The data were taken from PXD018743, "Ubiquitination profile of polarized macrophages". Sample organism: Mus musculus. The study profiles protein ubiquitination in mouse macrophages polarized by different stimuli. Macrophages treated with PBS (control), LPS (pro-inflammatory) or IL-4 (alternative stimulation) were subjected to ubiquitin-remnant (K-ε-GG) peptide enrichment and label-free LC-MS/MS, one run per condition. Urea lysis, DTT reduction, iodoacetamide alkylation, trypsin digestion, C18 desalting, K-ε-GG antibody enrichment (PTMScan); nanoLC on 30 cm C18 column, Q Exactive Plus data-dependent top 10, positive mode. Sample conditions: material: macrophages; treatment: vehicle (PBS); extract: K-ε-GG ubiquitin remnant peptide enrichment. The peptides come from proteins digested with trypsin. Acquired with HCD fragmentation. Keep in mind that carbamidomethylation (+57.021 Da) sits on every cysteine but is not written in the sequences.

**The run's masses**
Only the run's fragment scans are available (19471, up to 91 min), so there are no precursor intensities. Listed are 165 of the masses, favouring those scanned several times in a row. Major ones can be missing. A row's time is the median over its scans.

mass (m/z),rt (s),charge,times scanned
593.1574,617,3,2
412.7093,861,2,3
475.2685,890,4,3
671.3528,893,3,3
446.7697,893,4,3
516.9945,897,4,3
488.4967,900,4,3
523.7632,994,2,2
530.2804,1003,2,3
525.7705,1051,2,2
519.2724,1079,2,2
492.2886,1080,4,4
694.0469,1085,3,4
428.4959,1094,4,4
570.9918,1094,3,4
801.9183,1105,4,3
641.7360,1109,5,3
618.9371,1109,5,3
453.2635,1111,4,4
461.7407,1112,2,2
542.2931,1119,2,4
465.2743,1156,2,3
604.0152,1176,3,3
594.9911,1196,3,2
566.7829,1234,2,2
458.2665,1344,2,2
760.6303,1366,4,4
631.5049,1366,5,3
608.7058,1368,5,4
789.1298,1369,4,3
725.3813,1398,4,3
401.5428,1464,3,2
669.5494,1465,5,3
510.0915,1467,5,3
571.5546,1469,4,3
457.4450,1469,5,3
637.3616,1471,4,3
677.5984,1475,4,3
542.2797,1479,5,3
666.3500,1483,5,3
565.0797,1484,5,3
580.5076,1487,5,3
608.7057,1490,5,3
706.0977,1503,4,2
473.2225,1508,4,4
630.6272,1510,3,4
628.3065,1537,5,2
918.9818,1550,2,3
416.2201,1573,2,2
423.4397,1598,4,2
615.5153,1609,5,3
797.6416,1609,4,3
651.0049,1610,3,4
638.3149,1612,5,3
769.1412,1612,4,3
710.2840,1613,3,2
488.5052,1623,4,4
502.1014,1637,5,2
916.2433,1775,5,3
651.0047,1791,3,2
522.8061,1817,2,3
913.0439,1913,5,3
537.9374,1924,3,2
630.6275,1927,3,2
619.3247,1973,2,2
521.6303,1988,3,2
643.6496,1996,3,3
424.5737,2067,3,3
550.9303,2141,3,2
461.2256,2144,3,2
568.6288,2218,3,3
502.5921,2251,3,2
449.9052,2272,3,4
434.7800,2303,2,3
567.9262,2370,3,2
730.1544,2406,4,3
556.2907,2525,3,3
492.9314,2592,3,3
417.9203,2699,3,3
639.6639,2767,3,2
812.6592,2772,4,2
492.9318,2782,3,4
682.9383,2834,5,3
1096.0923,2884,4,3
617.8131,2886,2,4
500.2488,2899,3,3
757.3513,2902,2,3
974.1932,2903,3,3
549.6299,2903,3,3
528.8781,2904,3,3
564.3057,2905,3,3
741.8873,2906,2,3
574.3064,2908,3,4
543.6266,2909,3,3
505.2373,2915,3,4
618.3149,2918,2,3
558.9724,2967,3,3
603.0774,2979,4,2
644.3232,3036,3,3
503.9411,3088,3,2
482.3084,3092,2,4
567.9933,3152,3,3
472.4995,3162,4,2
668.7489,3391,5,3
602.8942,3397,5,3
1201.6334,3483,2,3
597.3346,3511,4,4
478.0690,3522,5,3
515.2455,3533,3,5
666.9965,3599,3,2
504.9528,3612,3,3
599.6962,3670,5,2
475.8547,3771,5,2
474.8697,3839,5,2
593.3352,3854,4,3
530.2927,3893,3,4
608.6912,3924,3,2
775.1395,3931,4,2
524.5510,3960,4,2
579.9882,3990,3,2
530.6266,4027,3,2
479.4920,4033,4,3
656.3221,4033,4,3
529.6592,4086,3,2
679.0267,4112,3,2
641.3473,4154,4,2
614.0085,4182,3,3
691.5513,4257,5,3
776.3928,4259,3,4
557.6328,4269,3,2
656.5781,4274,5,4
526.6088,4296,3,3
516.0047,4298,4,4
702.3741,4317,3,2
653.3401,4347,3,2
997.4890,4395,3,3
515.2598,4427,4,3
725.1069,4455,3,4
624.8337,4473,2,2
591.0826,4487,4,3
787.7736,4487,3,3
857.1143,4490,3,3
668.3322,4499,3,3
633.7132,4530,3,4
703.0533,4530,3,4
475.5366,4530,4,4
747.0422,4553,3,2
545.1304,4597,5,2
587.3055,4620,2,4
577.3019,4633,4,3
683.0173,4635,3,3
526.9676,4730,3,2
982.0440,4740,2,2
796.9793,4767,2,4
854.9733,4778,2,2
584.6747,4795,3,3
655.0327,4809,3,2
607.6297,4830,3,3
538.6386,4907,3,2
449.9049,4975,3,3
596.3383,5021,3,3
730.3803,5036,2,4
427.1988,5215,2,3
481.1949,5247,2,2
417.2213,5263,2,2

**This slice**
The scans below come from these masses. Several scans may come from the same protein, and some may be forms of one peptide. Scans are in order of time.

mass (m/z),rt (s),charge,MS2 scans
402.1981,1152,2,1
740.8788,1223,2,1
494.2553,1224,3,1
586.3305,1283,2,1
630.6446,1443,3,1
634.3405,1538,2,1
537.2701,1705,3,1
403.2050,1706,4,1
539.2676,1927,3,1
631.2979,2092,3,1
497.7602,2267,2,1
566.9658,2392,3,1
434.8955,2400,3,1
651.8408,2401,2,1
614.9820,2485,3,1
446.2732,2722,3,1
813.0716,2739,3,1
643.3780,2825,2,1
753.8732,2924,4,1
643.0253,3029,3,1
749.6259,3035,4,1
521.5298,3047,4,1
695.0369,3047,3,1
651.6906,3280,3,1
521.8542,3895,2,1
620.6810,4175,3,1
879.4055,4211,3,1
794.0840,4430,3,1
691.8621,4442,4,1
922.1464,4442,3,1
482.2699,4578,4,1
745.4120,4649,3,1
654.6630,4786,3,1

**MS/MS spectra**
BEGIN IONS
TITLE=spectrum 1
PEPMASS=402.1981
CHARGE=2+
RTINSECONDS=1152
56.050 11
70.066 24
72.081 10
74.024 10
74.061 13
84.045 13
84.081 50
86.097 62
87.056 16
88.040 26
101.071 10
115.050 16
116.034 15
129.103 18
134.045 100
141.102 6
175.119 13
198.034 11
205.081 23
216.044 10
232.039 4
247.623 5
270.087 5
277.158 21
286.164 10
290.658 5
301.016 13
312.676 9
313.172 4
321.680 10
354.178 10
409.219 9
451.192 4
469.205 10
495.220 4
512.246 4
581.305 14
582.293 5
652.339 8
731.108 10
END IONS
Annotation: none
Ranking: none found

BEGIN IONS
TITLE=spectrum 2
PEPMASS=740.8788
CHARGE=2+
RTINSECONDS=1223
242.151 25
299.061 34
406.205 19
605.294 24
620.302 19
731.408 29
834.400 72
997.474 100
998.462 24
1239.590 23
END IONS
Annotation:
- 997.474: y9
- 834.400: y8
- 242.151: b2
- 605.294: y6
- 1239.590: y10
- 406.205: internal K(+114.04)Y
- 620.302: y10(2+)
Ranking:
#1 IQK(+114.04)YTQSSQGAR (90%)

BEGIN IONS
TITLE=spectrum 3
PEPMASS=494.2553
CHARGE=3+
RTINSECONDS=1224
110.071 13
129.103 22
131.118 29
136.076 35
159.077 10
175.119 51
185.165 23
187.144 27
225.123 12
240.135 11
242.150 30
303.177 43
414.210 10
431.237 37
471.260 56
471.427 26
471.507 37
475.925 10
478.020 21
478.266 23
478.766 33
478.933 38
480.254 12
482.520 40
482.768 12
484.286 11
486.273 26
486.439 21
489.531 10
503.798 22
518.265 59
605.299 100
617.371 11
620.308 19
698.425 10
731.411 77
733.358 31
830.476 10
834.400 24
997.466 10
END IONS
Same neutral mass as scan 2, in a different charge state and at about the same time. Recurring here: that scan's b2, y6, y8, y9 and y10(2+).
Annotation:
- 605.299: y6
- 518.265: y5
- 175.119: y1
- 303.177: y3
- 431.237: y4
- 136.076: Y immonium
- 733.358: y7
- 242.150: b2
- 834.400: y8
- 620.308: y10(2+)
- 225.123: b2-NH3
- 484.286: b3
- 997.466: y9
- 414.210: y4-NH3
Ranking:
#1 IQK(+114.04)YTQSSQGAR (99%)

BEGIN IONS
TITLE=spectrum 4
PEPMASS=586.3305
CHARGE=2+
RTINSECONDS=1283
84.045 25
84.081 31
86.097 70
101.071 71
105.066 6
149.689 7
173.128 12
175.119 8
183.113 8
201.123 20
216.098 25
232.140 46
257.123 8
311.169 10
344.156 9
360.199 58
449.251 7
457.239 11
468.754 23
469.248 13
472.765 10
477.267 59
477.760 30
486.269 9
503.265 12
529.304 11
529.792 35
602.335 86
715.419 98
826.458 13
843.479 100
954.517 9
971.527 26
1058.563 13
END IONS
Annotation:
- 843.479: y6
- 715.419: y5
- 602.335: y4
- 101.071: Q immonium
- 86.097: L/I immonium
- 360.199: y3
- 232.140: y2
- 529.792: y8(2+)
- 477.760: y7-NH3(2+)
- 971.527: y7
- 216.098: internal SQ
- 84.045: Q-NH3 immonium
- 201.123: b2
- 826.458: y6-NH3
- 1058.563: y8
- 173.128: a2
- 457.239: b4
- 311.169: b3-H2O
- 344.156: internal SQQ
- 954.517: y7-NH3
- 486.269: y7(2+)
- 175.119: y1
- 183.113: b2-H2O
- 257.123: internal QQ
Ranking:
#1 LSQQLK(+114.04)QGR (99%)

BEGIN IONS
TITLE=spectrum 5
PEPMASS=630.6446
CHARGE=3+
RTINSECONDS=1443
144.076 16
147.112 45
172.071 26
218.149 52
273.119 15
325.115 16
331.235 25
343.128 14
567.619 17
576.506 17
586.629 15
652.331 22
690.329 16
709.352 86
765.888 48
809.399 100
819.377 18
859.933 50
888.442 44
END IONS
Annotation:
- 809.399: y13(2+)
- 709.352: y11(2+)
- 218.149: y2
- 859.933: y14(2+)
- 765.888: y12(2+)
- 147.112: y1
- 888.442: y15(2+)
- 172.071: b2
- 331.235: y3
- 652.331: y10(2+)
- 819.377: y7
- 690.329: y6
- 144.076: a2
- 273.119: b3
- 343.128: b4-NH3
Ranking:
#1 NGTSLNK(+114.04)NKEDEDIAK (65%)
#2 NGTSLNKNK(+114.04)EDEDIAK (35%)
Too few site-determining ions to place the modification firmly.

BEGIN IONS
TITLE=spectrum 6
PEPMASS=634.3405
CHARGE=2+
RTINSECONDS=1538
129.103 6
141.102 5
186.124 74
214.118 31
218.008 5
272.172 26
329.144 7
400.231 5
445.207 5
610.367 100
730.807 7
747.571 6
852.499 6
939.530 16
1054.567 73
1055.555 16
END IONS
Annotation:
- 610.367: y5
- 186.124: a2
- 1054.567: y8
- 214.118: b2
- 272.172: y2
- 939.530: y7
- 329.144: b3
- 852.499: y6
- 445.207: internal DSK(+114.04)
- 400.231: y3
Ranking:
#1 NVDSK(+114.04)PLQPR (99%)

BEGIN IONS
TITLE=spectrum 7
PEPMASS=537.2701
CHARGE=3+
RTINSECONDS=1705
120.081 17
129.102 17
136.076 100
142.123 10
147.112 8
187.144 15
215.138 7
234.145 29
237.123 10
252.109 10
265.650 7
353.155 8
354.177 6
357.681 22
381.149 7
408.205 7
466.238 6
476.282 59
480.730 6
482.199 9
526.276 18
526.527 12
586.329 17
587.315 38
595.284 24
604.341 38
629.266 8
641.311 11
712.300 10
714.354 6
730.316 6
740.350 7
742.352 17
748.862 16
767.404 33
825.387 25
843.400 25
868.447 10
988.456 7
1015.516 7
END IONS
Annotation:
- 136.076: Y immonium
- 476.282: y3
- 604.341: y4
- 587.315: y4-NH3
- 767.404: y5
- 234.145: y2
- 825.387: b7-H2O
- 843.400: b7
- 595.284: b5
- 742.352: b6
- 129.102: y1-H2O
- 586.329: y4-H2O
- 120.081: F immonium
- 748.862: y11(2+)
- 187.144: a2
- 641.311: y9(2+)
- 868.447: y6
- 252.109: internal NH
- 482.199: internal TNHE
- 353.155: internal TNH
- 147.112: y1
- 1015.516: y7
- 215.138: b2
- 988.456: b8-H2O
- 740.350: y11-NH3(2+)
- 381.149: internal NHE
- 466.238: b4
- 714.354: a6
Ranking:
#1 LTNHEFTYQK(+114.04)SK (99%)

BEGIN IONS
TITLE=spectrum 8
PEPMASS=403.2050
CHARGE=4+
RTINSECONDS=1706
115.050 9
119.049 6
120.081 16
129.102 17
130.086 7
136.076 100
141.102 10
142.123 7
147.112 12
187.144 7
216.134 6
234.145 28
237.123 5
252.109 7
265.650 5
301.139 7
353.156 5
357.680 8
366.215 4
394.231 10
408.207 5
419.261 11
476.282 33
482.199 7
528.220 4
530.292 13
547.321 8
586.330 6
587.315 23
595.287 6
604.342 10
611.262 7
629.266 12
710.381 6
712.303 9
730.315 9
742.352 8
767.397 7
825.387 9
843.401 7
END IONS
Same neutral mass as scan 7, at another charge and at about the same time. Shared peaks include that scan's b5, b6, b7, y1, y2, y3, y4 and y5.
Annotation:
- 136.076: Y immonium
- 476.282: y3
- 234.145: y2
- 587.315: y4-NH3
- 129.102: y1-H2O
- 120.081: F immonium
- 147.112: y1
- 604.342: y4
- 825.387: b7-H2O
- 742.352: b6
- 187.144: a2
- 130.086: y1-NH3
- 482.199: internal TNHE
- 843.401: b7
- 252.109: internal NH
- 767.397: y5
- 595.287: b5
- 216.134: y2-H2O
- 586.330: y4-H2O
- 353.156: internal TNH
- 528.220: internal NHEF
Ranking:
#1 LTNHEFTYQK(+114.04)SK (99%)

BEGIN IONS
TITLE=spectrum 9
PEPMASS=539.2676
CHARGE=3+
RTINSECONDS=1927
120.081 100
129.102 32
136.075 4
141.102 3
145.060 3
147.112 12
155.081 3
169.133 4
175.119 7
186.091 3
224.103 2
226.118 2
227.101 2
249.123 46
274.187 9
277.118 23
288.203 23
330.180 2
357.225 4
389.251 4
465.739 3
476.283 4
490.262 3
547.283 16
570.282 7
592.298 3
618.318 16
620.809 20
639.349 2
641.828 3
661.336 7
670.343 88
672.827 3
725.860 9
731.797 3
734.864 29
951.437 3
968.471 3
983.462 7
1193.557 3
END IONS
Annotation:
- 120.081: F immonium
- 670.343: y10(2+)
- 249.123: a2
- 129.102: y1-H2O
- 734.864: y11(2+)
- 277.118: b2
- 620.809: y9(2+)
- 147.112: y1
- 725.860: y11-H2O(2+)
- 570.282: y8(2+)
- 661.336: y10-H2O(2+)
- 983.462: y7
- 357.225: internal VTR
- 389.251: y2
- 136.075: Y immonium
- 476.283: y3
- 330.180: internal SK(+114.04)
- 639.349: y4
Ranking:
#1 FEVTRPCSYSK(+114.04)K (99%)

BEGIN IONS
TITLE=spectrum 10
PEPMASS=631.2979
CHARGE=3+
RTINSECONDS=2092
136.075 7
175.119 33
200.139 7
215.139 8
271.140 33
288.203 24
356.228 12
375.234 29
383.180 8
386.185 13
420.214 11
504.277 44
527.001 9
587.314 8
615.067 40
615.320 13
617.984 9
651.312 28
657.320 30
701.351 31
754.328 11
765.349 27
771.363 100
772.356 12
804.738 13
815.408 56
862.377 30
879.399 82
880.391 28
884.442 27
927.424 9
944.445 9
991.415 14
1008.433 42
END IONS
Annotation:
- 771.363: b6
- 879.399: y7
- 504.277: y4
- 1008.433: y8
- 175.119: y1
- 862.377: y7-NH3
- 657.320: b5
- 375.234: y3
- 651.312: y5
- 884.442: b7
- 765.349: y6
- 288.203: y2
- 991.415: y8-NH3
- 386.185: b6(2+)
- 356.228: b2
- 754.328: b6-NH3
- 944.445: y8-CH4SO
- 587.314: y5-CH4SO
- 383.180: y6(2+)
Ranking:
#1 LK(+114.04)DGENLENNM(+15.99)ESLR (99%)

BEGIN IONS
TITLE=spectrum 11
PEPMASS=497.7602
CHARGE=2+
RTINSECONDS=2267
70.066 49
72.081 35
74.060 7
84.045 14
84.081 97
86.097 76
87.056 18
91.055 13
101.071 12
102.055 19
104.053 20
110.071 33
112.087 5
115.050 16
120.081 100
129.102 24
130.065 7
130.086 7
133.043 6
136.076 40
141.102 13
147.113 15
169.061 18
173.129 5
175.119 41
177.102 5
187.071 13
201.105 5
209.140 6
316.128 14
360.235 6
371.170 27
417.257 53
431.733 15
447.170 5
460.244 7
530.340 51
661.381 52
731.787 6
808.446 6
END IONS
Annotation:
- 120.081: F immonium
- 86.097: L/I immonium
- 417.257: y2
- 661.381: y4
- 530.340: y3
- 175.119: y1
- 104.053: M immonium
- 102.055: a1
- 169.061: b2-H2O
- 316.128: b3-H2O
- 84.045: E-H2O immonium
- 187.071: b2
- 808.446: y5
- 112.087: R-NH3 immonium
- 447.170: b4-H2O
Ranking:
#1 EGFMIK(+114.04)R (99%)

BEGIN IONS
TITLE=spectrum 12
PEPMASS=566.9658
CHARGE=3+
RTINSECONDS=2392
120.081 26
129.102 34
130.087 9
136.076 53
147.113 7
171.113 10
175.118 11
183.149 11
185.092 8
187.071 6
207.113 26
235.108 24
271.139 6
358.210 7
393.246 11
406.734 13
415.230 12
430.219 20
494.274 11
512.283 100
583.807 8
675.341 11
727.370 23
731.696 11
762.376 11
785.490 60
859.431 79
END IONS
Annotation:
- 512.283: y5
- 859.431: y8
- 136.076: Y immonium
- 129.102: y1-H2O
- 727.370: b6
- 430.219: y8(2+)
- 415.230: y4
- 762.376: y7
- 675.341: y6
- 171.113: b2
- 130.087: y1-NH3
- 185.092: internal PS
- 358.210: y3
- 147.113: y1
- 187.071: internal GE
Ranking:
#1 IGEAK(+114.04)NLPSYPGPNK (99%)

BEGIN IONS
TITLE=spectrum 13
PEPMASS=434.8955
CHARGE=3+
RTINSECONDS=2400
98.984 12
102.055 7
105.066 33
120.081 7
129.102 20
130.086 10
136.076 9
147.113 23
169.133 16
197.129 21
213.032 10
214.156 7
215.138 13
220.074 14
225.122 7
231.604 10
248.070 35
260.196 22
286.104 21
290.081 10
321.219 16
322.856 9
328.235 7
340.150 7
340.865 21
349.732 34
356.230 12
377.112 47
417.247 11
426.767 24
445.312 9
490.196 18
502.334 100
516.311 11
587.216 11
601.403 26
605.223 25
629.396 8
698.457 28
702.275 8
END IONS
Annotation:
- 502.334: y3
- 377.112: b3
- 248.070: b2
- 349.732: y5(2+)
- 698.457: y5
- 601.403: y4
- 605.223: b5
- 147.113: y1
- 260.196: y2
- 197.129: internal PV
- 129.102: y1-H2O
- 490.196: b4
- 169.133: internal PV-CO
- 220.074: a2
- 356.230: internal K(+114.04)L
- 587.216: b5-H2O
- 290.081: internal CE
- 130.086: y1-NH3
- 702.275: b6
- 102.055: E immonium
- 328.235: internal K(+114.04)L-CO
Ranking:
#1 SCEIDPVK(+114.04)LK (99%)

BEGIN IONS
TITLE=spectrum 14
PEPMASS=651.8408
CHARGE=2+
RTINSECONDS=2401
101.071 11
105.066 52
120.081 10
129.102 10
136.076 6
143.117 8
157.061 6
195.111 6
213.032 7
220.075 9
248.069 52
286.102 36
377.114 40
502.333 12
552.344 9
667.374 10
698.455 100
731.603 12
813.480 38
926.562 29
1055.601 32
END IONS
Same neutral mass as scan 13, at another charge and at about the same time. Recurring here: that scan's b2, b3, y3 and y5.
Annotation:
- 698.455: y5
- 248.069: b2
- 377.114: b3
- 813.480: y6
- 1055.601: y8
- 926.562: y7
- 502.333: y3
- 129.102: y1-H2O
- 220.075: a2
- 552.344: internal PVK(+114.04)L
Ranking:
#1 SCEIDPVK(+114.04)LK (95%)

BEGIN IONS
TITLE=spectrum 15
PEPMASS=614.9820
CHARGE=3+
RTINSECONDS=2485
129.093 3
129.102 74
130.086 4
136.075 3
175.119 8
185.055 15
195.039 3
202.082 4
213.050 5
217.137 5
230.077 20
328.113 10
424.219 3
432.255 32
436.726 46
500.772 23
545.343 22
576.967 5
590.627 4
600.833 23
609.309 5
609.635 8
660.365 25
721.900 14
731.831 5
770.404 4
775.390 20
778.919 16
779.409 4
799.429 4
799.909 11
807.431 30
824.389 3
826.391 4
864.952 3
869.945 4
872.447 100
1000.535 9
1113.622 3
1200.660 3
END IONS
Annotation:
- 872.447: y8
- 436.726: y8(2+)
- 432.255: y4
- 807.431: y14(2+)
- 660.365: y6
- 600.833: y11(2+)
- 500.772: y9(2+)
- 545.343: y5
- 230.077: b2
- 775.390: y7
- 778.919: y13(2+)
- 721.900: y12(2+)
- 328.113: internal PDD
- 1000.535: y9
- 175.119: y1
- 213.050: b2-NH3
- 609.309: parent-NH3(3+)
- 826.391: b15-NH3(2+)
- 770.404: y13-NH3(2+)
- 202.082: a2
- 1113.622: y10
- 1200.660: y11
Ranking:
#1 DNGNK(+114.04)SLKPDDLGSLR (99%)

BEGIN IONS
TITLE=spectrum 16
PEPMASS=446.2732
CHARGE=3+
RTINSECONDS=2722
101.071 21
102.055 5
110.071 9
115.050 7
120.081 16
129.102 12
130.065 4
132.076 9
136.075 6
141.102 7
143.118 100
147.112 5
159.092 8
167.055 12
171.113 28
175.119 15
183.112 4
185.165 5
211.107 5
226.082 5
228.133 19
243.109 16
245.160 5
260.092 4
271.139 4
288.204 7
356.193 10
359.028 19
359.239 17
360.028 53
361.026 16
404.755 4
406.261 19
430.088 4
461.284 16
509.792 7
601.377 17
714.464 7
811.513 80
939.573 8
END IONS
Annotation:
- 143.118: a2
- 811.513: y6
- 171.113: b2
- 101.071: Q immonium
- 406.261: y6(2+)
- 228.133: internal LN
- 359.239: y3
- 601.377: y4
- 243.109: internal NQ
- 175.119: y1
- 356.193: internal LNQ
- 939.573: y7
- 714.464: y5
- 288.204: y2
Ranking:
#1 AVLNQPLK(+114.04)AIR (99%)

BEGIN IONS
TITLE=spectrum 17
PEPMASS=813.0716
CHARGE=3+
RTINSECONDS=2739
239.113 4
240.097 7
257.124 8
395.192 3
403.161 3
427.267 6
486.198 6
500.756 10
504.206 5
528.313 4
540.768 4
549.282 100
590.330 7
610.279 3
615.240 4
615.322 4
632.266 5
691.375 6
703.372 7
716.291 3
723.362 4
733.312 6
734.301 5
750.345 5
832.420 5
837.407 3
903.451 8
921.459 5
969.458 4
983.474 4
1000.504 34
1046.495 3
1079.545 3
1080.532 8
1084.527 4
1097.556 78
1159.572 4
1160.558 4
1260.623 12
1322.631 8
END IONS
Annotation:
- 549.282: y10(2+)
- 1097.556: y10
- 1000.504: y9
- 1260.623: y11
- 500.756: y9(2+)
- 257.124: b2
- 903.451: y8
- 1080.532: y10-NH3
- 1322.631: b10-H2O
- 590.330: internal K(+114.04)ALY
- 703.372: y6
- 240.097: b2-NH3
- 427.267: internal K(+114.04)AL
- 733.312: b6-H2O
- 734.301: b6-NH3
- 632.266: b5-H2O
- 504.206: b4-NH3
- 832.420: y7
- 540.768: y10-NH3(2+)
- 1160.558: b9-NH3
- 983.474: y9-NH3
- 528.313: internal TK(+114.04)AL
- 239.113: b2-H2O
- 1159.572: b9-H2O
- 1079.545: y10-H2O
- 403.161: b3-NH3
- 395.192: internal PPAE
- 610.279: internal PPAESQ
- 1046.495: b8-H2O
Ranking:
#1 QQYTETK(+114.04)ALYPPAESQLNNK (90%)

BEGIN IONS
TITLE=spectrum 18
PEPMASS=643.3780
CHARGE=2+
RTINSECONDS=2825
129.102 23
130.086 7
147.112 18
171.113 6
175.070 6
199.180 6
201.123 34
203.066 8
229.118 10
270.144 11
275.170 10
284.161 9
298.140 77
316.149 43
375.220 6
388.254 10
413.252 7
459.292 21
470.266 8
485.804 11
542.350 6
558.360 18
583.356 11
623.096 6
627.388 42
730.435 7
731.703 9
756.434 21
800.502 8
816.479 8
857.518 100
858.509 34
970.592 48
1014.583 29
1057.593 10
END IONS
Annotation:
- 857.518: y7
- 298.140: b3-H2O
- 970.592: y8
- 316.149: b3
- 201.123: internal SI
- 129.102: y1-H2O
- 459.292: y4
- 558.360: y5
- 147.112: y1
- 485.804: y8(2+)
- 275.170: y2
- 388.254: y3
- 203.066: b2
- 800.502: y6
- 130.086: y1-NH3
- 413.252: internal IGK(+114.04)
- 542.350: y9(2+)
- 171.113: internal IG
- 175.070: a2
Ranking:
#1 DSIIGK(+114.04)VAIQK (99%)

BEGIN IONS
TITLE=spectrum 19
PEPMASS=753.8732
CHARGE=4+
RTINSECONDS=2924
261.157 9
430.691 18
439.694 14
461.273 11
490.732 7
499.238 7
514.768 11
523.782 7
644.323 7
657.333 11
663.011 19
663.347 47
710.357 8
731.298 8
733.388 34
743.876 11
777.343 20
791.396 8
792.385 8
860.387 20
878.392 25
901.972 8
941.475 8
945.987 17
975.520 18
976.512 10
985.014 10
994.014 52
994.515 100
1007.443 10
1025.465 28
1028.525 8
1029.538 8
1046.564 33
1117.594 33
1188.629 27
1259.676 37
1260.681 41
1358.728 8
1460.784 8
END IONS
Annotation:
- 994.515: y20(2+) M+1
- 994.014: y20(2+)
- 663.347: y20(3+) M+1
- 1260.681: y12 M+1
- 1259.676: y12
- 733.388: y7
- 1046.564: y9
- 1117.594: y10
- 1025.465: b9
- 1188.629: y11
- 878.392: b8
- 777.343: b7
- 860.387: b8-H2O
- 663.011: y20(3+)
- 430.691: b8-H2O(2+)
- 975.520: y8
- 439.694: b8(2+)
- 514.768: y9-H2O(2+)
- 461.273: y4
- 1007.443: b9-H2O
- 985.014: y20-H2O(2+)
- 261.157: y2
- 1029.538: y9-NH3
- 1358.728: y13
- 901.972: y18(2+)
- 523.782: y9(2+)
Ranking:
#1 SM(+15.99)KEEGVTFPSAGSQTVAAAAK(+114.04)NGTSLNK with an M+1 precursor (90%)

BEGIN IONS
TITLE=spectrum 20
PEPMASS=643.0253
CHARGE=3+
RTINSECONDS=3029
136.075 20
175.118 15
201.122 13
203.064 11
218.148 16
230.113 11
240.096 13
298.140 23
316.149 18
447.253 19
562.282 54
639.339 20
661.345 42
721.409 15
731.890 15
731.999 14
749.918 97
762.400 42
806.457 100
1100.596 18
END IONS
Compared with scan 18, this peptide measures about 641.31 Da heavier. Recurring here: scan 18's b2 and b3. Moved by the same mass, divided by the ion's charge: scan 18's y4 to 1100.596 (y9 here), y8(2+) to 806.457 (y13(2+) here).
Annotation:
- 806.457: y13(2+)
- 749.918: y12(2+)
- 298.140: b3-H2O
- 316.149: b3
- 1100.596: y9
- 721.409: y11(2+)
- 175.118: y1
- 201.122: internal SI
- 203.064: b2
Ranking:
#1 DSIIGK(+114.04)VAIQKEDLQR (90%)

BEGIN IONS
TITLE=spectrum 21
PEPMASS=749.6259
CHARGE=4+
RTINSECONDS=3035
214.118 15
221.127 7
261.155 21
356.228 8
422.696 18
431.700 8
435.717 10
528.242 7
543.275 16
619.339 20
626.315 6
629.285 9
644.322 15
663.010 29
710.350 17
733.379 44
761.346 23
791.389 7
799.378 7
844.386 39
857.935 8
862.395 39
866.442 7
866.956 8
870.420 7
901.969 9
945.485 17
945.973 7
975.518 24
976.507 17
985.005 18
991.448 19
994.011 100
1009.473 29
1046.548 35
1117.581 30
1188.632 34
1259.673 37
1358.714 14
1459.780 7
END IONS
Annotation:
- 994.011: y20(2+)
- 733.379: y7
- 844.386: b8-H2O
- 862.395: b8
- 1259.673: y12
- 1046.548: y9
- 1188.632: y11
- 663.010: y20(3+)
- 975.518: y8
- 761.346: b7
- 261.155: y2
- 619.339: y6
- 991.448: b9-H2O
- 422.696: b8-H2O(2+)
- 985.005: y20-H2O(2+)
- 945.485: y19(2+)
- 214.118: internal AAA
- 901.969: y18(2+)
- 857.935: y17-NH3(2+)
- 356.228: y3-H2O
- 431.700: b8(2+)
- 866.442: y17(2+)
- 528.242: internal PSAGSQ
- 1459.780: y14
Ranking:
#1 SMKEEGVTFPSAGSQTVAAAAK(+114.04)NGTSLNK (99%)

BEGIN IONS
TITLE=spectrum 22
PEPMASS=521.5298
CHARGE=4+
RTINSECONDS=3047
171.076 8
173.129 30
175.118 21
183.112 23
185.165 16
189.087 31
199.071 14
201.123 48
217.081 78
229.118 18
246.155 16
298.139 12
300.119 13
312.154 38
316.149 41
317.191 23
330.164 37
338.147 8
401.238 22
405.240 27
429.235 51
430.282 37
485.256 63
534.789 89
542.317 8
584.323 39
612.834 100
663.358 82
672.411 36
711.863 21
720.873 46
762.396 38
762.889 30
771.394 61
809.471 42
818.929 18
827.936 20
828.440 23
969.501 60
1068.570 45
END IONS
Annotation:
- 612.834: y10(2+)
- 534.789: y8(2+)
- 663.358: y11(2+)
- 217.081: internal SE
- 485.256: y7(2+)
- 771.394: y13(2+)
- 969.501: y7
- 429.235: b4
- 201.123: b2
- 720.873: y12(2+)
- 1068.570: y8
- 809.471: y6
- 316.149: internal SEV
- 584.323: y9(2+)
- 312.154: b3-H2O
- 762.396: y13-H2O(2+)
- 330.164: b3
- 672.411: y5
- 189.087: internal SE-CO
- 173.129: a2
- 405.240: y6(2+)
- 317.191: y3
- 183.112: b2-H2O
- 828.440: y14(2+) M+1
- 401.238: a4
- 711.863: y12-H2O(2+)
- 175.118: y1
- 827.936: y14(2+)
- 229.118: internal EV
- 818.929: y14-H2O(2+)
- 246.155: y2
- 199.071: internal SE-H2O
- 298.139: internal SEV-H2O
- 542.317: b5
Ranking:
#1 LSEVITDTGVVCHK(+114.04)LAAR (99%)

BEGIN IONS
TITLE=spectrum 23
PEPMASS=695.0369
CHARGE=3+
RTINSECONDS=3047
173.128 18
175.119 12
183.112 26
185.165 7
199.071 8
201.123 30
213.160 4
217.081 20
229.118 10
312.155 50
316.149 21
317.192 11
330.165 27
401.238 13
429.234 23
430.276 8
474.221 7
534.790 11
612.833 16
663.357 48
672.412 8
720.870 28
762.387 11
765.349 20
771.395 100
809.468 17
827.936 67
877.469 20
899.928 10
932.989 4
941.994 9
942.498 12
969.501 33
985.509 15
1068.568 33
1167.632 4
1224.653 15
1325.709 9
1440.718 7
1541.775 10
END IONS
Same neutral mass as scan 22, in a different charge state and at about the same time. Recurring here: scan 22's y7, y8, y8(2+), y10(2+), y11(2+), y12(2+), y13(2+) and y14(2+).
Annotation:
- 771.395: y13(2+)
- 827.936: y14(2+)
- 312.155: b3-H2O
- 663.357: y11(2+)
- 969.501: y7
- 1068.568: y8
- 201.123: b2
- 720.870: y12(2+)
- 330.165: b3
- 183.112: b2-H2O
- 429.234: b4
- 316.149: internal SEV
- 877.469: y15(2+)
- 217.081: internal SE
- 173.128: a2
- 809.468: y6
- 612.833: y10(2+)
- 1224.653: y10
- 985.509: y17(2+)
- 401.238: a4
- 942.498: y16(2+) M+1
- 175.119: y1
- 317.192: y3
- 534.790: y8(2+)
- 762.387: y13-H2O(2+)
- 229.118: internal EV
- 1541.775: y13
- 941.994: y16(2+)
- 1325.709: y11
- 430.276: y4
- 199.071: internal SE-H2O
- 672.412: y5
- 185.165: internal VI-CO
- 1440.718: y12
- 932.989: y16-H2O(2+)
- 213.160: internal VI
- 1167.632: y9
Ranking:
#1 LSEVITDTGVVCHK(+114.04)LAAR (99%)

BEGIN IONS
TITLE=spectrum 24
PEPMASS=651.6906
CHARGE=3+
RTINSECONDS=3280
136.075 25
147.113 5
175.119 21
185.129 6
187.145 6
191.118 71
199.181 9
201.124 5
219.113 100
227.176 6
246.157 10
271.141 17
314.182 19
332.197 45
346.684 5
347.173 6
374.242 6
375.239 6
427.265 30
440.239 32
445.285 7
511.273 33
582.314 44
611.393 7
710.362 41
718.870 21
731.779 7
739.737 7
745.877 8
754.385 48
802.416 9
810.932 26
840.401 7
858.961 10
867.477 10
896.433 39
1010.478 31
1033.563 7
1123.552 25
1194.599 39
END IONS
Annotation:
- 219.113: b2
- 191.118: a2
- 754.385: y14(2+)
- 332.197: b3
- 582.314: y6
- 710.362: y7
- 1194.599: y12
- 896.433: y9
- 511.273: y5
- 440.239: y4
- 1010.478: y10
- 427.265: b4-H2O
- 810.932: y15(2+)
- 1123.552: y11
- 718.870: y13(2+)
- 175.119: y1
- 314.182: b3-H2O
- 271.141: internal QAA
- 246.157: y2
- 858.961: y16-NH3(2+)
- 867.477: y16(2+)
- 199.181: internal LL-CO
- 802.416: y15-NH3(2+)
- 745.877: y14-NH3(2+)
- 445.285: b4
- 347.173: y7-NH3(2+)
- 374.242: internal FLL
- 227.176: internal LL
- 185.129: internal LA
Ranking:
#1 AFLLAK(+114.04)ALNGEQAAGHAR with an M+1 precursor (99%)

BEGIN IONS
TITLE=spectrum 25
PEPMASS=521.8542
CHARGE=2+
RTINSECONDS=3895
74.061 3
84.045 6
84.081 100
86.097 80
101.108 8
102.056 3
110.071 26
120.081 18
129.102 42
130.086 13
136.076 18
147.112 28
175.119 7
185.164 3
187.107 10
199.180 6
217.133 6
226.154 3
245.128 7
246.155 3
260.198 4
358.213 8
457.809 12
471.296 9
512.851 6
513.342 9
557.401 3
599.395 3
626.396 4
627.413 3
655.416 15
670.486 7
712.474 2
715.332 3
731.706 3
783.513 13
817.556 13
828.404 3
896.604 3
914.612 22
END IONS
Annotation:
- 84.081: K-NH3 immonium
- 86.097: L/I immonium
- 129.102: y1-H2O
- 147.112: y1
- 914.612: y8
- 120.081: F immonium
- 655.416: internal PFLLLA
- 130.086: y1-NH3
- 817.556: y7
- 783.513: b7
- 457.809: y8(2+)
- 513.342: parent-NH3(2+)
- 471.296: internal PFLL
- 358.213: internal PFL
- 101.108: a1
- 670.486: y6
- 245.128: internal PF
- 217.133: internal PF-CO
- 512.851: parent-H2O(2+)
- 260.198: y2
- 599.395: b5
- 226.154: b2
- 557.401: y5
- 896.604: b8
- 712.474: b6
Ranking:
#1 KPFLLLAIK (99%)

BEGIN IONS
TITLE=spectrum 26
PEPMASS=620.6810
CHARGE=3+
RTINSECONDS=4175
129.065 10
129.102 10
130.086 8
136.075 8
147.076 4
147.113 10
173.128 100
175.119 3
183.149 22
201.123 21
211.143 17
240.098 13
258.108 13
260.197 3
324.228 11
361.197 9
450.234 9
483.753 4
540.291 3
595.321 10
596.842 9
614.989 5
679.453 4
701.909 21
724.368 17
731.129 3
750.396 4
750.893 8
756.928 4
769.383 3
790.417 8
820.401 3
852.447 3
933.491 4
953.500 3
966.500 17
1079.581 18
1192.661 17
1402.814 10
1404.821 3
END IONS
Annotation:
- 173.128: a2
- 183.149: internal PI-CO
- 201.123: b2
- 701.909: y11(2+)
- 1079.581: y8
- 966.500: y7
- 724.368: y6
- 1192.661: y9
- 211.143: internal PI
- 240.098: internal EQ-H2O
- 258.108: internal EQ
- 324.228: internal PIL
- 1402.814: y11
- 129.102: y1-H2O
- 147.113: y1
- 595.321: y5
- 596.842: y9(2+)
- 130.086: y1-NH3
- 756.928: y12-H2O(2+)
- 679.453: internal PILLK(+114.04)
- 483.753: y7(2+)
- 260.197: y2
- 540.291: y8(2+)
Ranking:
#1 SIEQPILLK(+114.04)EGFMIK (99%)

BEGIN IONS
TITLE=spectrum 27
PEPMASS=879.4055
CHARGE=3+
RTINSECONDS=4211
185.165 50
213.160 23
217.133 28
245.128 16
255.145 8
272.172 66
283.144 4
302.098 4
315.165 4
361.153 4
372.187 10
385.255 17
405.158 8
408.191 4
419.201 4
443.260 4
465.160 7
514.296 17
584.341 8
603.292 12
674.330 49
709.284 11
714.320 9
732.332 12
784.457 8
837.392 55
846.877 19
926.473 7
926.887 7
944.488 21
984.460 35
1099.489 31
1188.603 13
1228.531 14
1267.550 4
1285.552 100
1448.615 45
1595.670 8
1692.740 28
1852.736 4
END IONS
Annotation:
- 1285.552: y10
- 272.172: y2
- 837.392: y6
- 185.165: a2
- 674.330: y5
- 1448.615: y11
- 984.460: y7
- 1099.489: y8
- 217.133: internal PF-CO
- 1692.740: y13
- 213.160: b2
- 944.488: b7
- 846.877: y13(2+)
- 385.255: y3
- 514.296: y4
- 245.128: internal PF
- 1228.531: y9
- 1188.603: b9
- 603.292: internal K(+114.04)SLC
- 709.284: internal PFYGED
- 372.187: internal EK(+114.04)
- 1595.670: y12
- 255.145: y2-NH3
- 405.158: internal CPF
- 784.457: b6
- 584.341: b4
- 465.160: internal YGED
- 926.887: y14(2+)
- 926.473: b7-H2O
- 1267.550: y10-H2O
- 408.191: internal PFY
- 302.098: internal GED
- 361.153: internal SLC
- 419.201: y6(2+)
- 443.260: internal K(+114.04)SL
Ranking:
#1 IVEK(+114.04)SLCPFYGEDFYCEIPR (90%)

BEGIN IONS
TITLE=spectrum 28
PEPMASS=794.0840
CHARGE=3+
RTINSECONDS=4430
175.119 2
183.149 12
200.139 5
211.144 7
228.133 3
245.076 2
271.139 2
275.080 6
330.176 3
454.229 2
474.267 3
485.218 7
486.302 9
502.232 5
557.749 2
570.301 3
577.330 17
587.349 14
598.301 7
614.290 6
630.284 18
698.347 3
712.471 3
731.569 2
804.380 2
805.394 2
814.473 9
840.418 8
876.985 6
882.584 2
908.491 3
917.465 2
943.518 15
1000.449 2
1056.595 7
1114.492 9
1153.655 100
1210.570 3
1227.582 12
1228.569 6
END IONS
Annotation:
- 1153.655: y10
- 630.284: b5
- 577.330: y10(2+)
- 943.518: y8
- 587.349: y5
- 1227.582: b10
- 183.149: internal PL-CO
- 1114.492: b9
- 814.473: y7
- 840.418: b7
- 1056.595: y9
- 598.301: internal PLCNI
- 485.218: internal PLCN
- 211.144: internal PL
- 614.290: b10(2+)
- 275.080: internal CN
- 200.139: internal NI-CO
- 474.267: y4
- 228.133: internal NI
- 330.176: b2
- 1000.449: b8
- 175.119: y1
- 454.229: internal DQPL
- 557.749: b9(2+)
Ranking:
#1 SK(+114.04)GDQPLCNIPIENILAVER (99%)

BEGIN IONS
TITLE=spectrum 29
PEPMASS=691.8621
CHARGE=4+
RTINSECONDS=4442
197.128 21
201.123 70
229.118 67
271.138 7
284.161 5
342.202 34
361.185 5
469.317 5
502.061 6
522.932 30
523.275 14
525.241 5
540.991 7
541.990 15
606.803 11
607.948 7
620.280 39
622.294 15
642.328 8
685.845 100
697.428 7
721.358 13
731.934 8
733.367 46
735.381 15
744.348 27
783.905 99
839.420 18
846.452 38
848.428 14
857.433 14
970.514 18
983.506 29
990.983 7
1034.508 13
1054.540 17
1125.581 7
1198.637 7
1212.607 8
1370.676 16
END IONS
Annotation:
- 685.845: y13(2+)
- 783.905: y15(2+)
- 201.123: a2
- 229.118: b2
- 733.367: y6
- 620.280: y5
- 846.452: y7
- 342.202: b3
- 522.932: y15(3+)
- 983.506: y8
- 197.128: internal PV
- 970.514: b8
- 839.420: y16-H2O(2+)
- 1054.540: y9
- 1370.676: y13
- 735.381: y14(2+)
- 848.428: y16(2+)
- 1034.508: y20(2+)
- 606.803: y11(2+)
- 642.328: y12(2+)
- 1212.607: y11
- 1125.581: y10
- 1198.637: b10
- 697.428: b5
- 990.983: y19(2+)
- 284.161: internal PVS
Ranking:
#1 DLLLK(+114.04)SADVEPVSASAAHILGEVCR (99%)

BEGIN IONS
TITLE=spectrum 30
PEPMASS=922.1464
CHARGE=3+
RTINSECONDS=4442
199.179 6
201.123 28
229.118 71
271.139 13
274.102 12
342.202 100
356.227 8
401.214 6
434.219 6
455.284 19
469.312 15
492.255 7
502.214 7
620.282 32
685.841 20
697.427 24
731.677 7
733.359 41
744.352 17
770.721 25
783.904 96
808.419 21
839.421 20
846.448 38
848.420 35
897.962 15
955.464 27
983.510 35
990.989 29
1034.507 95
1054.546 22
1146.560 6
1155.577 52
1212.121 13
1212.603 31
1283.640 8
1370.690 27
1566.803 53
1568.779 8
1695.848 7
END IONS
Same neutral mass as scan 29, at another charge and at about the same time. Recurring here: scan 29's y9, y11, y13, y13(2+), y15(2+), y16(2+), y19(2+) and y20(2+).
Annotation:
- 342.202: b3
- 783.904: y15(2+)
- 1034.507: y20(2+)
- 229.118: b2
- 1566.803: y15
- 1155.577: y21(2+)
- 733.359: y6
- 846.448: y7
- 848.420: y16(2+)
- 983.510: y8
- 620.282: y5
- 1212.603: y11
- 990.989: y19(2+)
- 201.123: a2
- 955.464: y18(2+)
- 1370.690: y13
- 697.427: b5
- 1054.546: y9
- 808.419: y22(3+)
- 839.421: y16-H2O(2+)
- 685.841: y13(2+)
- 455.284: b4
- 897.962: y17(2+)
- 469.312: internal LLK(+114.04)
- 1212.121: y22(2+)
- 274.102: internal SAD
- 356.227: internal LK(+114.04)
- 1283.640: y12
- 1695.848: y16
- 492.255: y8(2+)
- 401.214: internal K(+114.04)SA
- 1146.560: y21-H2O(2+)
- 434.219: y3
Ranking:
#1 DLLLK(+114.04)SADVEPVSASAAHILGEVCR (99%)

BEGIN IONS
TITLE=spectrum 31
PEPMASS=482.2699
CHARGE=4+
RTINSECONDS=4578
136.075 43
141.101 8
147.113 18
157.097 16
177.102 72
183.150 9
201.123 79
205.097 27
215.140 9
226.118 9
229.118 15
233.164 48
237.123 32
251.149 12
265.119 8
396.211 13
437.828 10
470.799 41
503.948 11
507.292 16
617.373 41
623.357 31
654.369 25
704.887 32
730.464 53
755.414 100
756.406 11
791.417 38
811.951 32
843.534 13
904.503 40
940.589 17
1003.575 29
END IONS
Annotation:
- 755.414: y12(2+)
- 177.102: internal GF-CO
- 136.075: Y immonium
- 904.503: y7
- 791.417: y6
- 811.951: y13(2+)
- 237.123: internal TY-CO
- 704.887: y11(2+)
- 623.357: y10(2+)
- 1003.575: y8
- 205.097: internal GF
- 147.113: y1
- 157.097: b2
- 507.292: y4
- 396.211: y6(2+)
- 251.149: internal LH
- 503.948: y12(3+)
- 215.140: internal IT
- 265.119: internal TY
Ranking:
#1 VGFITYNKVLHFFNVK (99%)

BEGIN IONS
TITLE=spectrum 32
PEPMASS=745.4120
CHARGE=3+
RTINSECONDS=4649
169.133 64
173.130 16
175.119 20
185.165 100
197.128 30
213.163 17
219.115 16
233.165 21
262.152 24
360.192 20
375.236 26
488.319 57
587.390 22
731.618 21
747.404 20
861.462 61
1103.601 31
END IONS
Annotation:
- 185.165: a2
- 169.133: internal PV-CO
- 861.462: y7
- 488.319: y4
- 1103.601: y8
- 197.128: internal PV
- 375.236: y3
- 262.152: y2
- 587.390: y5
- 175.119: y1
- 360.192: internal PVY
- 213.163: b2
Ranking:
#1 VLPVYMNSLLK(+114.04)NCVLLSR with an M+1 precursor (99%)

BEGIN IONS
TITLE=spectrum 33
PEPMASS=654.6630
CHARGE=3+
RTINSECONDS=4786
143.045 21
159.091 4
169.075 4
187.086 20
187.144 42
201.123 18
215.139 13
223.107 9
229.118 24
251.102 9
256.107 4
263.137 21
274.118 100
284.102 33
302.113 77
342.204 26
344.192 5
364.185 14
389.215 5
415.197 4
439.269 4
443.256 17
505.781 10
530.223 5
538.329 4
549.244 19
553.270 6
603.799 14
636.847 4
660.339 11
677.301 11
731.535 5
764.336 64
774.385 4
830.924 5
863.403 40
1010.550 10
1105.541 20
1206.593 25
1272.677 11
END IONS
Annotation:
- 274.118: a2
- 302.113: b2
- 764.336: y6
- 187.144: internal LT-CO
- 863.403: y7
- 284.102: b2-H2O
- 342.204: internal IDI
- 1206.593: y9
- 229.118: internal ID
- 1105.541: y8
- 549.244: y4
- 201.123: internal ID-CO
- 603.799: y9(2+)
- 215.139: internal LT
- 660.339: y10(2+)
- 677.301: y5
- 553.270: y8(2+)
- 389.215: y3
- 344.192: internal TK(+114.04)
- 530.223: b4
- 415.197: b3
- 159.091: W immonium
- 774.385: y12(2+)
Ranking:
#1 DWIDILTK(+114.04)VSQCNQK (99%)

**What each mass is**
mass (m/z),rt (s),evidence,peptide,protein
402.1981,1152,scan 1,unknown,-
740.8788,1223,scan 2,IQK(+114.04)YTQSSQGAR,Cflar
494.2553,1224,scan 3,IQK(+114.04)YTQSSQGAR,Cflar
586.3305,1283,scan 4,LSQQLK(+114.04)QGR,Cflar
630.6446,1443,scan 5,NGTSLNK(+114.04)NKEDEDIAK (site uncertain),Stam2
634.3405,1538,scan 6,NVDSK(+114.04)PLQPR,Cflar
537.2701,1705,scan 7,LTNHEFTYQK(+114.04)SK,Rasa3
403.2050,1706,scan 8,LTNHEFTYQK(+114.04)SK,Rasa3
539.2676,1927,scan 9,FEVTRPCSYSK(+114.04)K,Rasa3
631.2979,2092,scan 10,LK(+114.04)DGENLENNM(+15.99)ESLR,Rasa3
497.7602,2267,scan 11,EGFMIK(+114.04)R,Rasa3
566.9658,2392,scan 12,IGEAK(+114.04)NLPSYPGPNK,Rasa3
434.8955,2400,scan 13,SCEIDPVK(+114.04)LK,Rasa3 (or a close relative)
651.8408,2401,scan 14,SCEIDPVK(+114.04)LK,Rasa3 (or a close relative)
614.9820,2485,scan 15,DNGNK(+114.04)SLKPDDLGSLR,Rasa3
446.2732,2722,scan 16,AVLNQPLK(+114.04)AIR,Sec24d
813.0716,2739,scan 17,QQYTETK(+114.04)ALYPPAESQLNNK,Stam2
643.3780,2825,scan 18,DSIIGK(+114.04)VAIQK,Rasa3
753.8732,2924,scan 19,SM(+15.99)KEEGVTFPSAGSQTVAAAAK(+114.04)NGTSLNK with an M+1 precursor,Stam2
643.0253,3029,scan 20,DSIIGK(+114.04)VAIQKEDLQR,Rasa3
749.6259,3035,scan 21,SMKEEGVTFPSAGSQTVAAAAK(+114.04)NGTSLNK,Stam2
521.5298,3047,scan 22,LSEVITDTGVVCHK(+114.04)LAAR,Rasa3
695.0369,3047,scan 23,LSEVITDTGVVCHK(+114.04)LAAR,Rasa3
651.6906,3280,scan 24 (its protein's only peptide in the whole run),AFLLAK(+114.04)ALNGEQAAGHAR with an M+1 precursor,Sipa1 (rests on one peptide)
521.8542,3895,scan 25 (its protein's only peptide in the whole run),KPFLLLAIK,B3GNT2 (rests on one peptide)
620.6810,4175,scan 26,SIEQPILLK(+114.04)EGFMIK,Rasa3
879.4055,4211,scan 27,IVEK(+114.04)SLCPFYGEDFYCEIPR,Rasa3
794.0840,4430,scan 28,SK(+114.04)GDQPLCNIPIENILAVER,Rasa3
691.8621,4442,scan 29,DLLLK(+114.04)SADVEPVSASAAHILGEVCR,Rasa3
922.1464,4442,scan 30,DLLLK(+114.04)SADVEPVSASAAHILGEVCR,Rasa3
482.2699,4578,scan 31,VGFITYNKVLHFFNVK,Sec24d
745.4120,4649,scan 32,VLPVYMNSLLK(+114.04)NCVLLSR with an M+1 precursor,Sec24d
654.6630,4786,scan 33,DWIDILTK(+114.04)VSQCNQK,Rasa3

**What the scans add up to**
- Scans 2, 3, 4 and 6: 3 peptides of CASP8 and FADD-like apoptosis regulator (Cflar, O35732). These scans cover residues 173-184, 383-392 and 428-436 of its 481 residues.
- Scans 5, 17, 19 and 21: 3 peptides of Signal transducing adapter molecule 2 (Stam2, O88811). These scans cover residues 135-172 and 183-202 of its 523 residues.
- Scans 7, 8, 9, 10, 11, 12, 13, 14, 15, 18, 20, 22, 23, 26, 27, 28, 29, 30 and 33: 15 peptides of Ras GTPase-activating protein 3 (Rasa3, Q60790). These scans cover residues 18-32, 52-71, 89-104, 133-150, 200-211, 269-284, 305-329, 409-431, 571-586, 605-634 and 667-681 of its 834 residues. 1 of the peptides could also come from a close relative.
- Scans 16, 31 and 32: 3 peptides of SEC24 homolog D, COPII coat complex component (Sec24d, Q6NXL1). These scans cover residues 485-500, 796-806 and 841-858 of its 1032 residues.